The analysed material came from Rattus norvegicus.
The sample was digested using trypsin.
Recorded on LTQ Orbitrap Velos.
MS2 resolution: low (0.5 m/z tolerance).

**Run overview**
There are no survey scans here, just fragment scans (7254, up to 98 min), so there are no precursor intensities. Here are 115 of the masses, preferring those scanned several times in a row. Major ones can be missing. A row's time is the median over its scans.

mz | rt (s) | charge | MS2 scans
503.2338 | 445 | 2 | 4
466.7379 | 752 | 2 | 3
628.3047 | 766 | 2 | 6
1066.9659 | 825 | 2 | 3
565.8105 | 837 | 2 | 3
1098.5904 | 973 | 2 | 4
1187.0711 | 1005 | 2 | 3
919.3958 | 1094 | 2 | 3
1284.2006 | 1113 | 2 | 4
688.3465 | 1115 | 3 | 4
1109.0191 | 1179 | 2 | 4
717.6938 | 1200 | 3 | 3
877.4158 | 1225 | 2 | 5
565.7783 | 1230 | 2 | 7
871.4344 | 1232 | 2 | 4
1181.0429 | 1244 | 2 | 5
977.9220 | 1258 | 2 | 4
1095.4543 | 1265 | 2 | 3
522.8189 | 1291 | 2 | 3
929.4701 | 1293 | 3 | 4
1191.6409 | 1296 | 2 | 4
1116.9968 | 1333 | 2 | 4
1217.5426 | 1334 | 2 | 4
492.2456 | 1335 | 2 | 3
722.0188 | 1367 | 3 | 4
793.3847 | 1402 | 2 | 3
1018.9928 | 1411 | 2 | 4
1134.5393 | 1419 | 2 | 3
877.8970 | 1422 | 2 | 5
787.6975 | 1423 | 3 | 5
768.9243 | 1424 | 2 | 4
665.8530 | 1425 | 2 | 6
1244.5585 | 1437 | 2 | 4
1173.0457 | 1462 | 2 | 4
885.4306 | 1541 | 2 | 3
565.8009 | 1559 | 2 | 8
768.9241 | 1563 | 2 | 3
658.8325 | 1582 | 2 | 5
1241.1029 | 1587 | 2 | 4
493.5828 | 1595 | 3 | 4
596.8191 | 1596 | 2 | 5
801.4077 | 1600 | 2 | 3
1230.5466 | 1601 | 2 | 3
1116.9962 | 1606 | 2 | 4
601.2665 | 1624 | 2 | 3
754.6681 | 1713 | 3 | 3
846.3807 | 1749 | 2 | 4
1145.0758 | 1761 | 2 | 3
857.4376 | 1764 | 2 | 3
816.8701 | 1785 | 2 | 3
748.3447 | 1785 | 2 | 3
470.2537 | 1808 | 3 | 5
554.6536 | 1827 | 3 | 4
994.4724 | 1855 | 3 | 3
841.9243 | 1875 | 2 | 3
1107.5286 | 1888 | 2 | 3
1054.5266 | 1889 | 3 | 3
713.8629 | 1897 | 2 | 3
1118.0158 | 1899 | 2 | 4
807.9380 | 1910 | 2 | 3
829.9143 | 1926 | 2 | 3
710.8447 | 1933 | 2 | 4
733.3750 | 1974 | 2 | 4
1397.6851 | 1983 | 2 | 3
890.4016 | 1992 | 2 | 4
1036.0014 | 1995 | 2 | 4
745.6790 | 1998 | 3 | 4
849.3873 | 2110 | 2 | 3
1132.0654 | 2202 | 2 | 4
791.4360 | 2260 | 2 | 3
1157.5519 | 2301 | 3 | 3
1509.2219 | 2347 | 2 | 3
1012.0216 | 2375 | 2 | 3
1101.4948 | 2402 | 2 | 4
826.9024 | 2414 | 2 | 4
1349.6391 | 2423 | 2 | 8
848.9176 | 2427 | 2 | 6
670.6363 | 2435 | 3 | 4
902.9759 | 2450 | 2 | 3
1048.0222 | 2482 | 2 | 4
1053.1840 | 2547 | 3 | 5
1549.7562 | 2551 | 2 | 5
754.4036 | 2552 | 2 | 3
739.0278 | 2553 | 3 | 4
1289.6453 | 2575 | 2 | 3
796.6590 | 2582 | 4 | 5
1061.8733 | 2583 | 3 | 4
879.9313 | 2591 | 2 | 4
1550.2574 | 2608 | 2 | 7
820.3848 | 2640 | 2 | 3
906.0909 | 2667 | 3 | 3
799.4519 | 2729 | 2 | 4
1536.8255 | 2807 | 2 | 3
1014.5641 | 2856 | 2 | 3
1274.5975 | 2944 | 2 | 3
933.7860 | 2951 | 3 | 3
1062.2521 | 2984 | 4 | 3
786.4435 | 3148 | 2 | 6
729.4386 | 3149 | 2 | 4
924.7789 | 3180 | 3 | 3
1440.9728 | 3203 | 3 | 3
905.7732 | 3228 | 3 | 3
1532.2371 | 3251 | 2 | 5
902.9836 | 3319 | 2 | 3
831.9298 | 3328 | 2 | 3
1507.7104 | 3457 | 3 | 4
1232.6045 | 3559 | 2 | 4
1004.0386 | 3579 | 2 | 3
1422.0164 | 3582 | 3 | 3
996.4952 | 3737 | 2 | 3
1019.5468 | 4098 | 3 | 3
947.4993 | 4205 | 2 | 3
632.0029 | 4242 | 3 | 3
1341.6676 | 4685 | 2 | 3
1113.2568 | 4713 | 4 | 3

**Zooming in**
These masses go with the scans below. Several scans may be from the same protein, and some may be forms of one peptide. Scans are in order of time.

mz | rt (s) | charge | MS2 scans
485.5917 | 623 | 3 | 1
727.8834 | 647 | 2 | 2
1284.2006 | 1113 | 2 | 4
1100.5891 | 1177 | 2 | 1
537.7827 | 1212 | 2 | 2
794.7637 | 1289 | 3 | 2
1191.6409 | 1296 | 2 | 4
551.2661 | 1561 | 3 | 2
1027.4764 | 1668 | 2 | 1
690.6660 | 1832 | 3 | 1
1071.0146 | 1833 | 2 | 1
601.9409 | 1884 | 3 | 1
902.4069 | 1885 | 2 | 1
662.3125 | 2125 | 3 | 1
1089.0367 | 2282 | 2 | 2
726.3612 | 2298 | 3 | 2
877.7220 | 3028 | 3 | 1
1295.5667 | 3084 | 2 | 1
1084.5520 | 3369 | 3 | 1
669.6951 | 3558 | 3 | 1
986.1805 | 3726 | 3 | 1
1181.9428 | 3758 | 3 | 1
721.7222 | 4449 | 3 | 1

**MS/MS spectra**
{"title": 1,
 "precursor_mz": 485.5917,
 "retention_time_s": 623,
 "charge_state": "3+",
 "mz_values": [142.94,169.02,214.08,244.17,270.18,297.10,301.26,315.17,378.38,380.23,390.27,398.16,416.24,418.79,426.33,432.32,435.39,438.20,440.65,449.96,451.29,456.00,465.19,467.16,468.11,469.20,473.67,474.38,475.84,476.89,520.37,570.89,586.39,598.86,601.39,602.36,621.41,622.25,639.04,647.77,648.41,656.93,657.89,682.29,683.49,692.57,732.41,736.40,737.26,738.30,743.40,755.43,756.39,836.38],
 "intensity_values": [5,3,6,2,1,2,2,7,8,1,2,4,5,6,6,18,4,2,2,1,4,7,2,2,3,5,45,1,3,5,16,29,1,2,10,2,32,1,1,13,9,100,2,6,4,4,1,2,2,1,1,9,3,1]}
Best match: AAATTAVNPGPDGKGK, 99%
Protein: Beta-crystallin B1 (Crybb1, P02523)
Fragment annotation:
y14^2: 656.93
y13^2: 621.41
y12^2: 570.89
y14-H2O^3: 432.32
y11^2: 520.37
y14-H2O^2: 647.77
y6: 601.39
y8: 755.43
y8^2: 378.38
b3: 214.08
y9-H2O^2: 426.33
b10-H2O^2: 418.79
b6-H2O: 469.20
b5: 416.24
b2: 142.94
b5-H2O: 398.16
y15^2: 692.57
y9^2: 435.39
y8 isotope: 756.39
y6 isotope: 602.36

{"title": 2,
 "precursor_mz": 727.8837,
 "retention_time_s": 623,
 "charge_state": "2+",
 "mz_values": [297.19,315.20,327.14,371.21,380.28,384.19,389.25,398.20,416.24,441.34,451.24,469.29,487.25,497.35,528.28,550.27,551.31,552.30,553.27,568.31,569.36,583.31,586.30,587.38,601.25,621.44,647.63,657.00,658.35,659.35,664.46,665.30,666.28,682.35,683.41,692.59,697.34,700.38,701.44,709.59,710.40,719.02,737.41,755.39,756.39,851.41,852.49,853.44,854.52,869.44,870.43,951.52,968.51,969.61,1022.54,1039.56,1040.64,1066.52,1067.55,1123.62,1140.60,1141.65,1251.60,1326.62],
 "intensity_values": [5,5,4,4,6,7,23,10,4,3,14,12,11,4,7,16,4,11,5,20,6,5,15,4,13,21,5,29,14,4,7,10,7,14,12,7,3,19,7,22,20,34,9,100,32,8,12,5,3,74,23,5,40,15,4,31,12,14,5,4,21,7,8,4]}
The same neutral mass as scan 1, at another charge and at about the same time. Recurring here: scan 1's b5, y6, y8, y13^2, y14^2 and y15^2.
Best match: AAATTAVNPGPDGKGK, 99%
Protein: Beta-crystallin B1 (Crybb1, P02523)
Fragment annotation:
y8: 755.39
y9: 869.44
y10: 968.51
precursor-H2O^2: 719.02
y8 isotope: 756.39
y11: 1039.56
y14^2: 657.00
y4: 389.25
y9 isotope: 870.43
y13^2: 621.44
y12: 1140.60
b7-H2O: 568.31
b8: 700.38
b7: 586.30
y10 isotope: 969.61
b12: 1066.52
y7: 658.35
b8-H2O: 682.35
y6: 601.25
y9-NH3: 852.49
b6-H2O: 469.29
y11 isotope: 1040.64
b6: 487.25
b5-H2O: 398.20
y8-H2O: 737.41
y9-H2O: 851.41
b14: 1251.60
y12 isotope: 1141.65
y15^2: 692.59
b8 isotope: 701.44
b7-H2O isotope: 569.36
y9-NH3 isotope: 853.44
b4-H2O: 297.19
b12 isotope: 1067.55
y6-H2O: 583.31
y11-NH3: 1022.54
b5: 416.24
y7 isotope: 659.35
b7 isotope: 587.38
y4-H2O: 371.21

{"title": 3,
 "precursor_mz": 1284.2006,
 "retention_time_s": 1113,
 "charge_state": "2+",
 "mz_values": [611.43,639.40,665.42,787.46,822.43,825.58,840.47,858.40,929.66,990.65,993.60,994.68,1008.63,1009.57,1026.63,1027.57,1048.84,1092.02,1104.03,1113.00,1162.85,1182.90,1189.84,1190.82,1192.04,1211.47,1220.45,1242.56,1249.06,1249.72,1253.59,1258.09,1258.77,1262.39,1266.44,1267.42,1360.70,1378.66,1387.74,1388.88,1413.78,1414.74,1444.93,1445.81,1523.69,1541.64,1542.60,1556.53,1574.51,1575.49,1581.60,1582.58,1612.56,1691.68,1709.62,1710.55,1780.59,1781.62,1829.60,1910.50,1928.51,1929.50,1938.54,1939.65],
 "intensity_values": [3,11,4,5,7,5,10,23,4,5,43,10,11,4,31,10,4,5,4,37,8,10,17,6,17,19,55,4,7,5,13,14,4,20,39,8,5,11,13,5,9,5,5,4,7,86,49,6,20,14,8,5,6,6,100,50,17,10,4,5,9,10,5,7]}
Best match: GKGTPSTGTAPAPGPTPVPASVPRPAAK, 99%
Protein: Beta-crystallin B1 (Crybb1, P02523)
Fragment annotation:
y18: 1709.62
y16: 1541.64
y18 isotope: 1710.55
y16 isotope: 1542.60
y10: 993.60
y24^2: 1113.00
b12: 1026.63
b10: 858.40
y26^2: 1192.04
y12: 1189.84
y14: 1387.74
b12-H2O: 1008.63
b16: 1378.66
y6: 639.40
y26-H2O^2: 1182.90
y10 isotope: 994.68
b12 isotope: 1027.57
b10-H2O: 840.47
y16-H2O: 1523.69
y12 isotope: 1190.82
y15: 1444.93
b9: 787.46
y14 isotope: 1388.88
a15: 1249.72
y8: 825.58
b16-H2O: 1360.70
y15 isotope: 1445.81
b7-H2O: 611.43

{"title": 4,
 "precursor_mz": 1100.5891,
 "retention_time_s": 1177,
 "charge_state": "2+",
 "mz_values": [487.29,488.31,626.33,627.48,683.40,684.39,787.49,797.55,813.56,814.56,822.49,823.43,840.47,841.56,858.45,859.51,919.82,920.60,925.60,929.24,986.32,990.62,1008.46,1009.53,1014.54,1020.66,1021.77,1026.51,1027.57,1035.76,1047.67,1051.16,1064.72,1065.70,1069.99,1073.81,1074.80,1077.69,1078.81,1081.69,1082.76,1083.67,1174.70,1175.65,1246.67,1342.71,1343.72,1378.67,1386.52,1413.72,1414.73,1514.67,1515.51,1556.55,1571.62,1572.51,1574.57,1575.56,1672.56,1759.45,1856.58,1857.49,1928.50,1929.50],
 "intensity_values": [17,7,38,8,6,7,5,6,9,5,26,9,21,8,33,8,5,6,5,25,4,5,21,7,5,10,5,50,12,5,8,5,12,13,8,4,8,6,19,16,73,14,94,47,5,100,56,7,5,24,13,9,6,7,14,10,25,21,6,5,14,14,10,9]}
Relative to scan 3, this peptide measures about 367.22 Da lighter. The peaks in common include that scan's b9, b10, b12 and b16. Shifted by that mass: scan 3's y10 to 626.33 (y6 here), y12 to 822.49 (y8 here), y14 to 1020.66 (y10 here), y15 to 1077.69 (y11 here), y16 to 1174.70 (y12 here).
Best match: GKGTPSTGTAPAPGPTPVPASVPR, 99%
Protein: Beta-crystallin B1 (Crybb1, P02523)
Fragment annotation:
y14: 1342.71
y12: 1174.70
y14 isotope: 1343.72
b12: 1026.51
y12 isotope: 1175.65
y6: 626.33
b10: 858.45
y8: 822.49
y20^2: 929.24
y15: 1413.72
b12-H2O: 1008.46
b10-H2O: 840.47
y15 isotope: 1414.73
b12 isotope: 1027.57
y10: 1020.66
y16: 1514.67
y8 isotope: 823.43
b10 isotope: 859.51
y6 isotope: 627.48
b10-H2O isotope: 841.56
b16: 1378.67
y11: 1077.69
y16 isotope: 1515.51
b9: 787.49
y10 isotope: 1021.77

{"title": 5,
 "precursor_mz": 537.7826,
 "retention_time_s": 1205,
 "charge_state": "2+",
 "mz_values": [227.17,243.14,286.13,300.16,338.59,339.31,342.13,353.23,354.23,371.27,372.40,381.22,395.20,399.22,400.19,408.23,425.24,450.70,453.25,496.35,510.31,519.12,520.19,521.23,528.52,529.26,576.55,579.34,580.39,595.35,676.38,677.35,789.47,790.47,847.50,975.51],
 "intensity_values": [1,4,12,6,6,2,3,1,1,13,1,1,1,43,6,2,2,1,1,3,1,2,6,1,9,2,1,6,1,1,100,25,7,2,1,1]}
Best match: VGELPPGSYR, 99%
Protein: Beta-crystallin B1 (Crybb1, P02523)
Fragment annotation:
y6: 676.38
b4: 399.22
y6 isotope: 677.35
a4: 371.27
b3: 286.13
precursor-H2O^2: 528.52
y7: 789.47
y6^2: 338.59
b4 isotope: 400.19
y5: 579.34
b5: 496.35
y7 isotope: 790.47
y3: 425.24
y5 isotope: 580.39

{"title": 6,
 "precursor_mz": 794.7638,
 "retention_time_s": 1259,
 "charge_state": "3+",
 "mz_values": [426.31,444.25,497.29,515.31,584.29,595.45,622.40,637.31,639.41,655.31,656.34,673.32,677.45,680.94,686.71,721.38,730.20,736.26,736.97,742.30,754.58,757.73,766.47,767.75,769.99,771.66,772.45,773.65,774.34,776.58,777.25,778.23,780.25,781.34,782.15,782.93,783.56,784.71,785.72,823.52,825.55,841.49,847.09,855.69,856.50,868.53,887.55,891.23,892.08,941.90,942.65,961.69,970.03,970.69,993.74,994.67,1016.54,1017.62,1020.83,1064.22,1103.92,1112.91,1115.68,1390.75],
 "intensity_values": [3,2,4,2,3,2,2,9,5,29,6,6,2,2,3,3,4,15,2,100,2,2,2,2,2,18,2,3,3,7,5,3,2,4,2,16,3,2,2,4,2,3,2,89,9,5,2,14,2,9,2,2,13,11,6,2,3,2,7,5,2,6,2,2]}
Relative to scan 3, the neutral mass is about 185.12 Da lighter. The peaks in common include scan 3's y6, y10 and y24^2. Shifted by that mass: that scan's b10 to 673.32 (b8 here), b12 to 841.49 (b10 here).
Best match: GTPSTGTAPAPGPTPVPASVPRPAAK, 99%
Protein: Beta-crystallin B1 (Crybb1, P02523)
Fragment annotation:
y24^3: 742.30
y18^2: 855.69
b8-H2O: 655.31
y16^2: 771.66
y24-H2O^3: 736.26
y19^2: 891.23
y21^2: 970.03
y20^2: 941.90
y22^2: 1020.83
b8-H2O isotope: 656.34
b8: 673.32
y24^2: 1112.91
y10: 993.74
y23^2: 1064.22
y6: 639.41
y10^2: 497.29
y7-NH3: 721.38
b7-H2O: 584.29
b10: 841.49
b5-H2O: 426.31
y12^2: 595.45
y10 isotope: 994.67

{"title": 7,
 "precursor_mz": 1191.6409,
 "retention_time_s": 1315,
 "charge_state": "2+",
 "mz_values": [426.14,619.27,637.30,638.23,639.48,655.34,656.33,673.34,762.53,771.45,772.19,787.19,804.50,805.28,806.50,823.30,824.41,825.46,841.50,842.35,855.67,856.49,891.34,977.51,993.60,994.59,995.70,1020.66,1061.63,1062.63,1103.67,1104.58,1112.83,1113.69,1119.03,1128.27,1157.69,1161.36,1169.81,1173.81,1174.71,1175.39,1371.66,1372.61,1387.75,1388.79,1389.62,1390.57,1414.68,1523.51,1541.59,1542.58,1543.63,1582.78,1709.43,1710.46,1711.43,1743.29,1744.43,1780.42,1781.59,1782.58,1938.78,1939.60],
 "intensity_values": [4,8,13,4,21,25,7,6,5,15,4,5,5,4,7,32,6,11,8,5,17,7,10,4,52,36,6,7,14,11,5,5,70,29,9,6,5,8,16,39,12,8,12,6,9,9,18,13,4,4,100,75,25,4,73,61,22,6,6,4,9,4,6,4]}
The same neutral mass as scan 6, at another charge. Recurring here: that scan's b10, y6, y10, y16^2, y18^2, y19^2, y22^2 and y24^2.
Best match: GTPSTGTAPAPGPTPVPASVPRPAAK, 90%
Protein: Beta-crystallin B1 (Crybb1, P02523)
Fragment annotation:
y16: 1541.59
y16 isotope: 1542.58
y24^2: 1112.83
y10: 993.60
y10 isotope: 994.59
b10-H2O: 823.30
b8-H2O: 655.34
y6: 639.48
b16: 1389.62
y18^2: 855.67
y16^2: 771.45
b16 isotope: 1390.57
b16-H2O: 1371.66
y8: 825.46
y19^2: 891.34
y14 isotope: 1388.79
y14: 1387.75
b14-H2O: 1175.39
b10: 841.50
b8-H2O isotope: 656.33
y22^2: 1020.66
b16-H2O isotope: 1372.61
b10-H2O isotope: 824.41
b8: 673.34
y24-H2O^2: 1103.67
b10 isotope: 842.35
y16-H2O^2: 762.53
b5-H2O: 426.14
b12-H2O: 977.51

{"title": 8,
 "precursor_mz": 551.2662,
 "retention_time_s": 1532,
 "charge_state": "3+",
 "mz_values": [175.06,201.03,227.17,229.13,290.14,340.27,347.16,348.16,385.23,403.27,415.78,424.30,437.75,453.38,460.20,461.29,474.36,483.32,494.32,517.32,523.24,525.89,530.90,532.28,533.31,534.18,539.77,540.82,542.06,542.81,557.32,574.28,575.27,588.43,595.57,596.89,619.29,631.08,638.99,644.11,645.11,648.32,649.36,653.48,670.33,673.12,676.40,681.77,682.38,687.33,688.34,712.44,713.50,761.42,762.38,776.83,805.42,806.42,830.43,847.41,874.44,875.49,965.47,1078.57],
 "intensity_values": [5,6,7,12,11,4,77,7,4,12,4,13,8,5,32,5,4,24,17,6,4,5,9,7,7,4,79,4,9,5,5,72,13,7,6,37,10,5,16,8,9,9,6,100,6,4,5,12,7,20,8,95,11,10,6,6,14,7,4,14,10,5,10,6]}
Best match: RVEFSGEC[Carbamidomethyl]LNLGDR, 99%
Protein: Beta-crystallin B1 (Crybb1, P02523)
Fragment annotation:
b11^2: 653.48
b9^2: 539.77
y3: 347.16
y5: 574.28
b10^2: 596.89
y4: 460.20
b8^2: 483.32
y6: 687.33
b7: 805.42
y7: 847.41
y5 isotope: 575.27
y7^2: 424.30
b12^2: 681.77
b7^2: 403.27
y2: 290.14
b8: 965.47
b5: 619.29
a6: 648.32
b9-H2O^2: 530.90
y6 isotope: 688.34
b4: 532.28
b7 isotope: 806.42
b9: 1078.57
y6-NH3: 670.33
y9^2: 517.32
b6: 676.40
y1: 175.06
y5-NH3: 557.32
y4 isotope: 461.29
b3: 385.23

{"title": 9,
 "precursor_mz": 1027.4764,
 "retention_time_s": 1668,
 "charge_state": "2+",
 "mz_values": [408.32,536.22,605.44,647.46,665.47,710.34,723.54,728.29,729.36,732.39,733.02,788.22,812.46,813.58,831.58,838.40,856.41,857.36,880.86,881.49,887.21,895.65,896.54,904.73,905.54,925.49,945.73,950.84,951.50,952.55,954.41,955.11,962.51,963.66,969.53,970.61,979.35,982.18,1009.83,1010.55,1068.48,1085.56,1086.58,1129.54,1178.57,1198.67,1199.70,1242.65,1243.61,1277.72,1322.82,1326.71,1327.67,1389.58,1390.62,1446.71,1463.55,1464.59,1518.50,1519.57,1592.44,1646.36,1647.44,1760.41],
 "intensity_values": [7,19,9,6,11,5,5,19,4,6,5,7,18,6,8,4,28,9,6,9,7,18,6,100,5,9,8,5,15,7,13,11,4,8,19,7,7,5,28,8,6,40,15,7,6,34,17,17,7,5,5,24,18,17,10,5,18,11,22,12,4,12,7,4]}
Best match: MDSQEHKIC[Carbamidomethyl]LFEGANFK, 99%
Protein: Beta-crystallin B1 (Crybb1, P02523)
Fragment annotation:
y15^2: 904.73
y9: 1085.56
y10: 1198.67
b7: 856.41
y11: 1326.71
b12: 1518.50
y5: 536.22
b6: 728.29
b8: 969.53
y15-H2O^2: 895.65
y7: 812.46
y11 isotope: 1327.67
y12: 1463.55
b11: 1389.58
y10 isotope: 1199.70
b10: 1242.65
b8-H2O: 951.50
y9 isotope: 1086.58
b16^2: 954.41
b12 isotope: 1519.57
y12 isotope: 1464.59
y6: 665.47
b11 isotope: 1390.62
b7 isotope: 857.36
y8: 925.49
b10 isotope: 1243.61
b9: 1129.54
b8 isotope: 970.61
y3: 408.32
y6-H2O: 647.46
y12^2: 732.39
y7 isotope: 813.58
y9-NH3: 1068.48
y12-NH3: 1446.71
y12-H2O^2: 723.54
b6-H2O: 710.34
b6 isotope: 729.36
b7-H2O: 838.40

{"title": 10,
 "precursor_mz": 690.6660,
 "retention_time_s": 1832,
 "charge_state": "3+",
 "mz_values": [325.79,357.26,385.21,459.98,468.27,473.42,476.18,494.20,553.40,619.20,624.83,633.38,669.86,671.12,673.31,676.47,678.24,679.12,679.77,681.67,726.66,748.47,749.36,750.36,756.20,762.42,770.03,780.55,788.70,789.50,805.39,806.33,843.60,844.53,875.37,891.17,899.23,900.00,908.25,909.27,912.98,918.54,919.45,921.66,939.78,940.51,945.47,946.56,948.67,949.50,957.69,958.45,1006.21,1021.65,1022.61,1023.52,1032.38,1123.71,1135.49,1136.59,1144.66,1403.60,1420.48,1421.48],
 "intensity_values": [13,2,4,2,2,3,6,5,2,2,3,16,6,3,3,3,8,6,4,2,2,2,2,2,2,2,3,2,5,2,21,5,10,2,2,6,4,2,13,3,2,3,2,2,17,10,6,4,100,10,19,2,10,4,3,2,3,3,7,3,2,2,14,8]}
Relative to scan 8, this peptide measures about 418.20 Da heavier. The peaks in common include scan 8's b3, b5, b6 and b7. Shifted by that mass, divided by the ion's charge: scan 8's y9^2 to 726.66 (y13^2 here).
Best match: RVEFSGECLNLGDRGFDR, 99%
Protein: Beta-crystallin B1 (Crybb1, P02523)
Fragment annotation:
b17^2: 948.67
b7: 805.39
y17^2: 957.69
b17-H2O^2 or b17-NH3^2: 939.78
y11^2 or y5-NH3: 633.38
b13: 1420.48
b8 or y16^2: 908.25
y5^2: 325.79
y15^2: 843.60
b13 isotope: 1421.48
b10: 1135.49
y4-H2O: 476.18
b7 isotope: 806.33
y4: 494.20
b3: 385.21
b10 isotope: 1136.59
y14^2: 770.03
b6: 676.47
y8^2: 468.27
b5: 619.20
y13^2: 726.66

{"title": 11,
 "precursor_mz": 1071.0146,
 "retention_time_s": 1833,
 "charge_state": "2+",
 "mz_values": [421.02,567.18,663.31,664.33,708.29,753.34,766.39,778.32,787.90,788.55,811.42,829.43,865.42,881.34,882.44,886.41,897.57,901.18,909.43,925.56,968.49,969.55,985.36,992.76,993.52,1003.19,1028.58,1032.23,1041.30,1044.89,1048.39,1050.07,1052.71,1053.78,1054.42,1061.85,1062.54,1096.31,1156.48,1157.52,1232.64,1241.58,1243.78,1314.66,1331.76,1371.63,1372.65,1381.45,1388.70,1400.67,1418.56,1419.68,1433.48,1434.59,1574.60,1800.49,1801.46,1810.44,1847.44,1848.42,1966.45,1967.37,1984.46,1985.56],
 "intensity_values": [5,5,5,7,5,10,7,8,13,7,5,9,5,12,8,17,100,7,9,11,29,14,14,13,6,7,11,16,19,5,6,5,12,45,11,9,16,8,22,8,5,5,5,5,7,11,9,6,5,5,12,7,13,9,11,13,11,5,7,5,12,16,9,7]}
Best match: HWNEWGAFQPQMQAVRR, 99%
Protein: Beta-crystallin B1 (Crybb1, P02523)
Fragment annotation:
y8-NH3: 968.49
b9: 1156.48
y8: 985.36
y8-NH3 isotope: 969.55
y13^2: 787.90
b7: 881.34
b8: 1028.58
y12-NH3: 1371.63
y13: 1574.60
b5: 753.34
y15^2: 909.43
precursor-H2O^2: 1061.85
y12-NH3 isotope: 1372.65
b9 isotope: 1157.52
b7 isotope: 882.44
y11: 1331.76
b11: 1381.45
y12: 1388.70
b4: 567.18
y11-NH3: 1314.66
b3-NH3: 421.02
y10-NH3: 1243.78

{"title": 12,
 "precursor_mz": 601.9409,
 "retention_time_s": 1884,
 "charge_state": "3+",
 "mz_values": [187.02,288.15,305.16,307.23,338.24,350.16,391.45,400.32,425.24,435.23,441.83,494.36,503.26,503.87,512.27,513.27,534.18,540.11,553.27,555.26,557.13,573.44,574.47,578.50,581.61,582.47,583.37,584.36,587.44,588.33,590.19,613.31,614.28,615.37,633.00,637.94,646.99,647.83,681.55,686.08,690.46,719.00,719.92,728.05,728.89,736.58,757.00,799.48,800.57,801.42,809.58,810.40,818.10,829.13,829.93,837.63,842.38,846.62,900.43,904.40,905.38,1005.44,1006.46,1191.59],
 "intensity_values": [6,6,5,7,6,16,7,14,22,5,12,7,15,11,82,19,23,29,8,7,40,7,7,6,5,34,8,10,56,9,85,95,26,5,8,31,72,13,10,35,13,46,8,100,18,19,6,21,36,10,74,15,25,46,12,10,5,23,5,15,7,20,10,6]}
Best match: GEYPRWDTWTSSYR, 99%
Protein: Beta-crystallin B1 (Crybb1, P02523)
Fragment annotation:
y11^2: 728.05
y5: 613.31
y4: 512.27
y12^2: 809.58
b10^2: 646.99
b9-H2O^2: 587.44
y11-H2O^2: 719.00
y12-H2O^2: 800.57
b10-H2O^2: 637.94
y12^3: 540.11
y5 isotope: 614.28
y3: 425.24
y6: 799.48
b8: 1005.44
y4 isotope: 513.27
b3: 350.16
b8^2: 503.26
b7: 904.40
y6^2: 400.32
b11^2: 690.46
y7-H2O^2: 441.83
b8 isotope: 1006.46
b11-H2O^2: 681.55
b7 isotope: 905.38
y5^2: 307.23
b9: 1191.59
b2: 187.02
y2: 338.24
y7: 900.43

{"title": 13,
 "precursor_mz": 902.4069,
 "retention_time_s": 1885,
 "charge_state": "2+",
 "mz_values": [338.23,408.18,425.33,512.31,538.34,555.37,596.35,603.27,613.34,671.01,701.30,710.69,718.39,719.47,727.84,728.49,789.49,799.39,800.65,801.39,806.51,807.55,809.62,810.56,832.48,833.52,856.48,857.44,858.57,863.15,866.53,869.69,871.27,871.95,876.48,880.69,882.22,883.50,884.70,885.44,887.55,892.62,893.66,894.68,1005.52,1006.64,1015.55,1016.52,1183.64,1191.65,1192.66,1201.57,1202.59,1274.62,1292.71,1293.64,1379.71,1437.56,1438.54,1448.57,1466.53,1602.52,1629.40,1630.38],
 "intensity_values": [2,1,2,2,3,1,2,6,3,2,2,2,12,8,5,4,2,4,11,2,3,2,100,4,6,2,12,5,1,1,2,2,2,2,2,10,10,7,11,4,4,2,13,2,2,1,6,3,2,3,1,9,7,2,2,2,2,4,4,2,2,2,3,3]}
The same neutral mass as scan 12, at another charge and at about the same time. Recurring here: that scan's b8, b9, y2, y4, y5, y6, y11^2 and y12^2.
Best match: GEYPRWDTWTSSYR, 99%
Protein: Beta-crystallin B1 (Crybb1, P02523)
Fragment annotation:
y12^2: 809.62
precursor-H2O^2: 893.66
y12-H2O^2: 800.65
y9: 1201.57
y7-NH3: 883.50
y9 isotope: 1202.59
b5: 603.27
y8: 1015.55
y11^2: 727.84
y6: 799.39
y5: 613.34
b9: 1191.65
y8 isotope: 1016.52
b6: 789.49
y4: 512.31
b12: 1466.53
b10: 1292.71
b8: 1005.52
y2: 338.23
b10 isotope: 1293.64
b10-H2O: 1274.62
b9 isotope: 1192.66
b8 isotope: 1006.64

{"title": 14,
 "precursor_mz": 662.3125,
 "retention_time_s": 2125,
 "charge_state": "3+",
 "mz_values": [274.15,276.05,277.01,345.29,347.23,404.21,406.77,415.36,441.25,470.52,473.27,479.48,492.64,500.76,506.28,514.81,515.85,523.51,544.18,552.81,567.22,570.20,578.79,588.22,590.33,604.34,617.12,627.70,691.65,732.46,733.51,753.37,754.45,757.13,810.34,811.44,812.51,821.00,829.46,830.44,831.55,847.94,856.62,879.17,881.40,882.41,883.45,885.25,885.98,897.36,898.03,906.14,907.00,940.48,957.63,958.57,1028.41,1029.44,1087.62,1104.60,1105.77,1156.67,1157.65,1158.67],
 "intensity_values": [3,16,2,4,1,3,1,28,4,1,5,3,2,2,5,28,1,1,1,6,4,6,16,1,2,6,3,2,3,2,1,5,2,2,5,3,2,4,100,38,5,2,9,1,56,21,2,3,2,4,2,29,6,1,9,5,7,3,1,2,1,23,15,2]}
Relative to scan 11, the neutral mass is about 156.10 Da lighter. The peaks in common include scan 11's b4, b5, b7, b8 and b9. Moved by the same mass: scan 11's y8 to 829.46 (y7 here).
Best match: HWNEWGAFQPQMQAVR, 99%
Protein: Beta-crystallin B1 (Crybb1, P02523)
Fragment annotation:
y7: 829.46
b7: 881.40
y7 isotope: 830.44
b15^2: 906.14
y7^2: 415.36
b8^2: 514.81
b9: 1156.67
b7 isotope: 882.41
b9^2: 578.79
b9 isotope: 1157.65
b14^2: 856.62
y8: 957.63
b8: 1028.41
y5: 604.34
y9^2: 552.81
y4: 473.27
b5: 753.37
b6: 810.34
y8 isotope: 958.57
b13^2: 821.00
y3: 345.29
b7^2: 441.25
b4: 567.22
y11^2: 617.12
y2: 274.15
y8^2: 479.48
b8 isotope: 1029.44
b5 isotope: 754.45
y9: 1104.60
y9 isotope: 1105.77

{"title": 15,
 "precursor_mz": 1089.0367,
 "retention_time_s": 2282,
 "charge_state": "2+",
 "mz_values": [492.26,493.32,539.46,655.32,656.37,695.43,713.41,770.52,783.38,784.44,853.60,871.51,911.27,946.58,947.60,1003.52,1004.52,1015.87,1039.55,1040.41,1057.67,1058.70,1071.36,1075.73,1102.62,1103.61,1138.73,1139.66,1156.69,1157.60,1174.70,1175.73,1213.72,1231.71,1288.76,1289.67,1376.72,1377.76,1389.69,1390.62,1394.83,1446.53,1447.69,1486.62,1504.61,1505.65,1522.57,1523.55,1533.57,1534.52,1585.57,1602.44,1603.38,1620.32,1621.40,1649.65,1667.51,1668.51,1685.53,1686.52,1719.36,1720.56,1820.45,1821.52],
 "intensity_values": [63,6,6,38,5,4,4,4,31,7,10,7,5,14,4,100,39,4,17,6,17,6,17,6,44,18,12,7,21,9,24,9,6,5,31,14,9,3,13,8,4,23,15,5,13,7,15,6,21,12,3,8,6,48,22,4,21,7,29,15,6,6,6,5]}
Best match: VGSITVSSGTWVGYQYPGYR, 99%
Protein: Beta-crystallin B1 (Crybb1, P02523)
Fragment annotation:
y8: 1003.52
y4: 492.26
y9: 1102.62
y8 isotope: 1004.52
y5: 655.32
y10: 1288.76
y6: 783.38
b12: 1174.70
y12: 1446.53
b12-H2O: 1156.69
y13: 1533.57
y9 isotope: 1103.61
y19^2: 1039.55
b11-H2O: 1057.67
y12 isotope: 1447.69
b15: 1522.57
y7: 946.58
y10 isotope: 1289.67
y11: 1389.69
b15-H2O: 1504.61
y13 isotope: 1534.52
b14-H2O: 1376.72
b12 isotope: 1175.73
b12-H2O isotope: 1157.60
y11 isotope: 1390.62
y6 isotope: 784.44
b10-H2O: 871.51
b15 isotope: 1523.55
y4 isotope: 493.32
b11: 1075.73
b11-H2O isotope: 1058.70
b13-H2O: 1213.72
b6-H2O: 539.46
y5 isotope: 656.37
b13: 1231.71
y11^2: 695.43
b14: 1394.83
b8-H2O: 713.41
b9-H2O: 770.52
y7 isotope: 947.60
b14-H2O isotope: 1377.76

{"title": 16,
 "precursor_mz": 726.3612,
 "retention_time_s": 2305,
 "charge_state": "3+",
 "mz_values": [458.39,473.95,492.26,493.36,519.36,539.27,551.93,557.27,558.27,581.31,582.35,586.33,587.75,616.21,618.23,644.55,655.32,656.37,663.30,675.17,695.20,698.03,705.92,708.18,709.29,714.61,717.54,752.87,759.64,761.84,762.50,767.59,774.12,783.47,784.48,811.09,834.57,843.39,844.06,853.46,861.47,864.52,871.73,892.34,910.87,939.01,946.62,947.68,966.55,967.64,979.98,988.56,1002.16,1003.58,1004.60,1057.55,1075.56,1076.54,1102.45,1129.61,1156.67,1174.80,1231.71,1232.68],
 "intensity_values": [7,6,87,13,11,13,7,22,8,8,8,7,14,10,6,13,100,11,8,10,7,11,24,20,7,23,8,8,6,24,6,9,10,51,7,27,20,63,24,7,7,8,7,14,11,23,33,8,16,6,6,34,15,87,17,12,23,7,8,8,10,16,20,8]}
The same neutral mass as scan 15, at another charge and at about the same time. The peaks in common include scan 15's b12, b13, y4, y5, y6, y7, y8 and y9.
Best match: VGSITVSSGTWVGYQYPGYR, 99%
Protein: Beta-crystallin B1 (Crybb1, P02523)
Fragment annotation:
y5: 655.32
y4: 492.26
y8: 1003.58
b16^2: 843.39
y6: 783.47
y7: 946.62
y14^2: 811.09
b15^2: 761.84
b11: 1075.56
b6: 557.27
b13: 1231.71
b16-H2O^2: 834.57
y8 isotope: 1004.60
b12: 1174.80
b19^2 or y18-H2O^2: 1002.16
b17^2: 892.34
b12^2: 587.75
y4 isotope: 493.36
b7: 644.55
b14^2: 698.03
y5 isotope: 656.37
y16^2: 910.87
b12-H2O: 1156.67
y13^2: 767.59
y9: 1102.45
b13 isotope: 1232.68
b6 isotope: 558.27
y7 isotope: 947.68
b5: 458.39
b11 isotope: 1076.54
y9^2: 551.93
y6 isotope: 784.48
y7^2: 473.95

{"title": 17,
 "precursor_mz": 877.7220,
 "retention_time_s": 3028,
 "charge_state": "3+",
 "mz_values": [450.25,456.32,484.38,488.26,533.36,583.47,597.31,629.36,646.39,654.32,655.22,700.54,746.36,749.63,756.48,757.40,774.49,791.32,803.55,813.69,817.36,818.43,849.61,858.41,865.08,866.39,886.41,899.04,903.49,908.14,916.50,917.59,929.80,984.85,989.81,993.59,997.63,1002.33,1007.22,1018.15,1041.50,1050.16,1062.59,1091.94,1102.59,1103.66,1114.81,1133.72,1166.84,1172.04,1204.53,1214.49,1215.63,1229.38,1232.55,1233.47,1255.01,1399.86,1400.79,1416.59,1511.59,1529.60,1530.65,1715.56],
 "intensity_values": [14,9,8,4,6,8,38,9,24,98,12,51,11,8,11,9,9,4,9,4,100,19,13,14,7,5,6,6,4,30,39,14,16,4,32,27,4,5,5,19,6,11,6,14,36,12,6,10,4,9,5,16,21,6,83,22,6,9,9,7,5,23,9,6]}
Best match: GNTMEIQEDDVPSLWVYGFC[Carbamidomethyl]DR, 99%
Protein: Beta-crystallin B1 (Crybb1, P02523)
Fragment annotation:
y6: 817.36
y5: 654.32
b11: 1232.55
y11^2: 700.54
y7: 916.50
y4: 597.31
y8: 1102.59
b17^2: 989.81
b16^2: 908.14
y16^2: 993.59
b6: 646.39
b14: 1529.60
b11 isotope: 1233.47
y9: 1215.63
b18^2: 1018.15
y6 isotope: 818.43
b11-H2O: 1214.49
y15^2: 929.80
y7 isotope: 917.59
b15^2: 858.41
b19^2: 1091.94
y3: 450.25
b15-H2O^2: 849.61
y8 isotope: 1103.66
y5 isotope: 655.22
a7: 746.36
y17^2: 1050.16
b14-H2O^2 or b7-H2O: 756.48
b6-NH3: 629.36
b7: 774.49
b14 isotope: 1530.65
b13: 1416.59
y14^2: 865.08
y18^2: 1114.81
b16-H2O^2: 899.04
b8-NH3: 886.41
b5: 533.36
b8: 903.49

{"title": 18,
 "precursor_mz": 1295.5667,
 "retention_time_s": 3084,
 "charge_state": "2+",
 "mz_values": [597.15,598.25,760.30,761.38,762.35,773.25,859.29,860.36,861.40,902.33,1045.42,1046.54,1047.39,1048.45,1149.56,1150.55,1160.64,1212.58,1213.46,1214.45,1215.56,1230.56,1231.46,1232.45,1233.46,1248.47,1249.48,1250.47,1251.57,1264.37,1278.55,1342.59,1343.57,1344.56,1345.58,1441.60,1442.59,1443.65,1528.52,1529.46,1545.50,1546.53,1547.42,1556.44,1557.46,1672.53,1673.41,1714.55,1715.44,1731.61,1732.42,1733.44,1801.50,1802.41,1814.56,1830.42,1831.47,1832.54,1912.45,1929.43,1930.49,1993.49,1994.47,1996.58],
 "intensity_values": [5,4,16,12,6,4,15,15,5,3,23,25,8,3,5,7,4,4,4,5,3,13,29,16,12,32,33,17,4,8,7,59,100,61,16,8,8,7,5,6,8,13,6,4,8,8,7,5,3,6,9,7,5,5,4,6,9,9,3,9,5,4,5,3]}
Best match: GNTM[Oxidation]EIQEDDVPSLWVYGFCDR, 90%
Protein: Beta-crystallin B1 (Crybb1, P02523)
Fragment annotation:
y11: 1342.59
b11: 1248.47
b11-NH3: 1231.46
y8: 1045.42
b11-NH3 isotope: 1232.45
y6: 760.30
y7: 859.29
b11-H2O: 1230.56
y12 isotope: 1442.59
b14: 1545.50
y12: 1441.60
b15: 1731.61
y5: 597.15
b14-NH3: 1528.52
b7-NH3: 773.25
b8-NH3: 902.33

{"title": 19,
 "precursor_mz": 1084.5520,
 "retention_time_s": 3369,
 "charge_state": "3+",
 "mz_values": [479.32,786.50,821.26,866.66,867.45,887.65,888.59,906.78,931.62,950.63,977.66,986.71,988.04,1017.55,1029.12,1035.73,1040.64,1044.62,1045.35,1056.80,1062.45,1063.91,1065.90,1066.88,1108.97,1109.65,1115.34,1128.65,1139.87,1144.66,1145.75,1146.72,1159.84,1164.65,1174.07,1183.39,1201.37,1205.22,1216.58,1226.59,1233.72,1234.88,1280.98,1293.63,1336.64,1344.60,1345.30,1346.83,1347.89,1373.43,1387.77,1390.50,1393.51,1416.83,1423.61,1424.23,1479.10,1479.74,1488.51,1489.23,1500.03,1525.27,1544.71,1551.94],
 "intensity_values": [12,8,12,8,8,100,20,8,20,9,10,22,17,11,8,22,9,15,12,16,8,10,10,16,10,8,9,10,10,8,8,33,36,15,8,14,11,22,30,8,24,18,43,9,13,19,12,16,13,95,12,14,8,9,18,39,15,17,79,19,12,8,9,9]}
Best match: FEETGQELTELLEEEKLSC[Carbamidomethyl]VPVLVFANK, 99%
Protein: ADP-ribosylation factor-like protein 3 (Arl3, P37996)
Fragment annotation:
y8: 887.65
y24^2: 1373.43
y26^2: 1488.51
y22^2: 1280.98
y25^2: 1424.23
y20^2: 1159.84
y10: 1146.72
y21^2: 1216.58
y11: 1233.72
y9: 986.71
y16^2: 931.62
y8 isotope: 888.59
y11 isotope: 1234.88
y17^2: 988.04
y12: 1346.83
b10: 1164.65
y18^2 or b18-H2O^2: 1044.62
b20^2: 1183.39
y12 isotope: 1347.89
y4: 479.32
b9-H2O: 1017.55

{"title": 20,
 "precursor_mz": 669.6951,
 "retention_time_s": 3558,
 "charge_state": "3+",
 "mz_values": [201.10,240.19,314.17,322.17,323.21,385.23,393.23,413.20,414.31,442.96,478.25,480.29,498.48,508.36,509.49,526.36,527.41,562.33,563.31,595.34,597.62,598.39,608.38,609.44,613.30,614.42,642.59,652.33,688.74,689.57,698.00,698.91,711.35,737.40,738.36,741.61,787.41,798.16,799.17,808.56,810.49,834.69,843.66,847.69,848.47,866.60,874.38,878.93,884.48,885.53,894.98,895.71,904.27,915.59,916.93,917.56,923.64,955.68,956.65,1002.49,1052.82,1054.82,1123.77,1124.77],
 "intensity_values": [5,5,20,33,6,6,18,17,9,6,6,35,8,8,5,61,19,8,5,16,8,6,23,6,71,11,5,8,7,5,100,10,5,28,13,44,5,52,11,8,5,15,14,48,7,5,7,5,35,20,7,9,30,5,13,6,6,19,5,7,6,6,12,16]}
Best match: SLIVLSGPWVAFEQSAFR, 99%
Protein: Beta-crystallin B1 (Crybb1, P02523)
Fragment annotation:
y12^2: 698.00
b6: 613.30
b5: 526.36
y14^2: 798.16
y15^2: 847.69
y13^2: 741.61
y7: 884.48
y4: 480.29
y2: 322.17
y16^2: 904.27
y6: 737.40
y5: 608.38
y7 isotope: 885.53
b3: 314.17
b5 isotope: 527.41
y8: 955.68
y3: 393.23
b4: 413.20
b6-H2O: 595.34
b16-H2O^2: 834.69
b16^2: 843.66
b17^2: 916.93
y6 isotope: 738.36
b11: 1123.77
b6 isotope: 614.42
b5-H2O: 508.36
b7-H2O: 652.33
b11^2: 562.33
y16-H2O^2: 894.98
y8^2: 478.25
y5 isotope: 609.44
b2: 201.10
y8 isotope: 956.65

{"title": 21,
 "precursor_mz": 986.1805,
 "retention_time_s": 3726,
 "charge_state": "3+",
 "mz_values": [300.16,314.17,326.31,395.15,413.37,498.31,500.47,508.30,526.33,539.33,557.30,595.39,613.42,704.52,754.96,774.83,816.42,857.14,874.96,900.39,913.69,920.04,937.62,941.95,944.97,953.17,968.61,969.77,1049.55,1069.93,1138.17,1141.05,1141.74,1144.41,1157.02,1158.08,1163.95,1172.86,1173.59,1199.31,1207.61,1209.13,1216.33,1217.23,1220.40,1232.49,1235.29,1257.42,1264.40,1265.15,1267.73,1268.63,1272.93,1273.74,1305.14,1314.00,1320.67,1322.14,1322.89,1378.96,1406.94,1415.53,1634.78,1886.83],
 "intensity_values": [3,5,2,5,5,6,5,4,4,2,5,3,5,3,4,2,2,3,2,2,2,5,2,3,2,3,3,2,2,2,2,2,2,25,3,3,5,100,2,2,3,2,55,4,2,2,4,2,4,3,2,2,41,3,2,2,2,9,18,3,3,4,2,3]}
Relative to scan 20, this peptide measures about 949.46 Da heavier. Shared peaks include scan 20's b3, b4, b5 and b6. Shifted by that mass, divided by the ion's charge: scan 20's y8^2 to 953.17 (y16^2 here), y12^2 to 1172.86 (y20^2 here), y13^2 to 1216.33 (y21^2 here), y14^2 to 1272.93 (y22^2 here), y15^2 to 1322.14 (y23^2 here).
Best match: SLIVLSGPWVAFEQSAFRGEM[Oxidation]FVLEK, 85% / SLIVLSGPW[Oxidation]VAFEQSAFRGEMFVLEK, 5%
Protein: Beta-crystallin B1 (Crybb1, P02523)
Fragment annotation (top candidate):
y20^2: 1172.86
y21^2: 1216.33
y22^2: 1272.93
y19^2: 1144.41
y23^2: 1322.14
b4: 413.37
b6: 613.42
b3: 314.17
b5: 526.33
b5-H2O: 508.30
b22^2: 1235.29
y24^2: 1378.96
y16^2: 953.17
y8: 968.61
b6-H2O: 595.39
y8 isotope: 969.77

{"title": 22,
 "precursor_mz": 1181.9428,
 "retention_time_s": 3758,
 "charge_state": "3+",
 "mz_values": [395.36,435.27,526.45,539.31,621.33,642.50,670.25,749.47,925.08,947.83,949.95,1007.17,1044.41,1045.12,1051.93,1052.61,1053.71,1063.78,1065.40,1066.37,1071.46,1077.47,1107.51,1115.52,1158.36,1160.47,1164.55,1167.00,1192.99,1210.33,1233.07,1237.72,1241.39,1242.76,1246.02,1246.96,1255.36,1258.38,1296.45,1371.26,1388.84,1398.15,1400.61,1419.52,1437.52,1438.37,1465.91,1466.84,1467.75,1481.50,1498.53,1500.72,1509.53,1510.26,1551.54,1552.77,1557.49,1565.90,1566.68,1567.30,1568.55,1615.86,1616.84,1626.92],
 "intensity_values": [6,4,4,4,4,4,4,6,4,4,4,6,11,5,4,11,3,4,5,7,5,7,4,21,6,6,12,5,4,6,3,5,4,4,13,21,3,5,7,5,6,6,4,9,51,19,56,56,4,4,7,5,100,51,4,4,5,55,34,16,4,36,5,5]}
Best match: SLIVLSGPWVAFEQSAFRGEMFVLEKGEYPR via the M+1 peak, 90%
Protein: Beta-crystallin B1 (Crybb1, P02523)
Fragment annotation:
y26^2: 1509.53
y25^2: 1465.91
y27^2: 1565.90
y24^2: 1437.52
y21^2: 1246.02
y27^3: 1044.41
b10: 1052.61
b4-H2O: 395.36
y10: 1237.72
y3: 435.27
y5: 621.33
b7: 670.25
b5: 526.45
b10 isotope: 1053.71

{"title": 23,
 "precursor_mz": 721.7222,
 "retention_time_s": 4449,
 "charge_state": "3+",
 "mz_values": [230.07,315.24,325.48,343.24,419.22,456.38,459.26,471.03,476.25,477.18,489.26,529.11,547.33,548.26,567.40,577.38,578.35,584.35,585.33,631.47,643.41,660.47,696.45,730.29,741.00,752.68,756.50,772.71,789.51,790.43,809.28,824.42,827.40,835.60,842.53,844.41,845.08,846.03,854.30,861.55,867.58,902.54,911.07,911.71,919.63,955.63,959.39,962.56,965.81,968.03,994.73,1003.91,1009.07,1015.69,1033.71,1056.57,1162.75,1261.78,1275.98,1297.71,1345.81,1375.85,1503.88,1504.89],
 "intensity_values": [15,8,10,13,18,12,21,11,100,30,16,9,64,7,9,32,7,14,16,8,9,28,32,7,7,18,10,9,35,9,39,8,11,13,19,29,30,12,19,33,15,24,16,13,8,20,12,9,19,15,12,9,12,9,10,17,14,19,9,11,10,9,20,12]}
Best match: RFGDAASLLLSLM[Oxidation]TSQIAPR, 99%
Protein: Nuclear pore complex protein Nup85 (Nup85, Q4QQS8)
Fragment annotation:
b4: 476.25
b5: 547.33
y15^2: 809.28
b13^2: 696.45
b4 isotope: 477.18
y16^2: 844.41
b4-NH3: 459.26
b16^2: 854.30
b17^2: 911.07
y5: 584.35
y3: 343.24
y16-H2O^2: 835.60
y4: 456.38
y12: 1345.81
y5-NH3: 567.40
y19^2: 1003.91
y8: 919.63
y13^2: 730.29
b5 isotope: 548.26

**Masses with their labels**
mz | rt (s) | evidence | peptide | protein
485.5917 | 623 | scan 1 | AAATTAVNPGPDGKGK | Crybb1
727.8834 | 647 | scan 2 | AAATTAVNPGPDGKGK | Crybb1
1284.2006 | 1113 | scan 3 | GKGTPSTGTAPAPGPTPVPASVPRPAAK | Crybb1
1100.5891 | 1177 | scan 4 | GKGTPSTGTAPAPGPTPVPASVPR | Crybb1
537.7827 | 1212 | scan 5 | VGELPPGSYR | Crybb1
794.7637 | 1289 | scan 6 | GTPSTGTAPAPGPTPVPASVPRPAAK | Crybb1
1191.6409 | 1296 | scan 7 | GTPSTGTAPAPGPTPVPASVPRPAAK | Crybb1
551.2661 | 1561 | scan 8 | RVEFSGEC[Carbamidomethyl]LNLGDR | Crybb1
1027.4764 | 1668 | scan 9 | MDSQEHKIC[Carbamidomethyl]LFEGANFK | Crybb1
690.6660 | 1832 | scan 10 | RVEFSGECLNLGDRGFDR | Crybb1
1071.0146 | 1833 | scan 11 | HWNEWGAFQPQMQAVRR | Crybb1
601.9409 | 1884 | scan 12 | GEYPRWDTWTSSYR | Crybb1
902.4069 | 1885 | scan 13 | GEYPRWDTWTSSYR | Crybb1
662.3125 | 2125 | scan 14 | HWNEWGAFQPQMQAVR | Crybb1
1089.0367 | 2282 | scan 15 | VGSITVSSGTWVGYQYPGYR | Crybb1
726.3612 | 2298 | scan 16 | VGSITVSSGTWVGYQYPGYR | Crybb1
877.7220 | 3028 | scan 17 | GNTMEIQEDDVPSLWVYGFC[Carbamidomethyl]DR | Crybb1
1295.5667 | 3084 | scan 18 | GNTM[Oxidation]EIQEDDVPSLWVYGFCDR | Crybb1
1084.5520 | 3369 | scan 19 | FEETGQELTELLEEEKLSC[Carbamidomethyl]VPVLVFANK | Arl3
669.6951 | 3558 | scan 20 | SLIVLSGPWVAFEQSAFR | Crybb1
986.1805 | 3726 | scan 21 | SLIVLSGPWVAFEQSAFRGEM[Oxidation]FVLEK (site uncertain) | Crybb1
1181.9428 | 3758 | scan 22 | SLIVLSGPWVAFEQSAFRGEMFVLEKGEYPR via the M+1 peak | Crybb1
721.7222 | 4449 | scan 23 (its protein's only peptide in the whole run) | RFGDAASLLLSLM[Oxidation]TSQIAPR | Nup85 (rests on one peptide)

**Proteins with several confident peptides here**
- Scans 1, 2, 3, 4, 5, 6, 7, 8, 9, 10, 11, 12, 13, 14, 15, 16, 17, 18, 20, 21 and 22: 16 peptides of Beta-crystallin B1 (Crybb1, P02523). These scans cover residues 7-58, 71-88, 91-130, 142-200 and 213-229 of its 250 residues.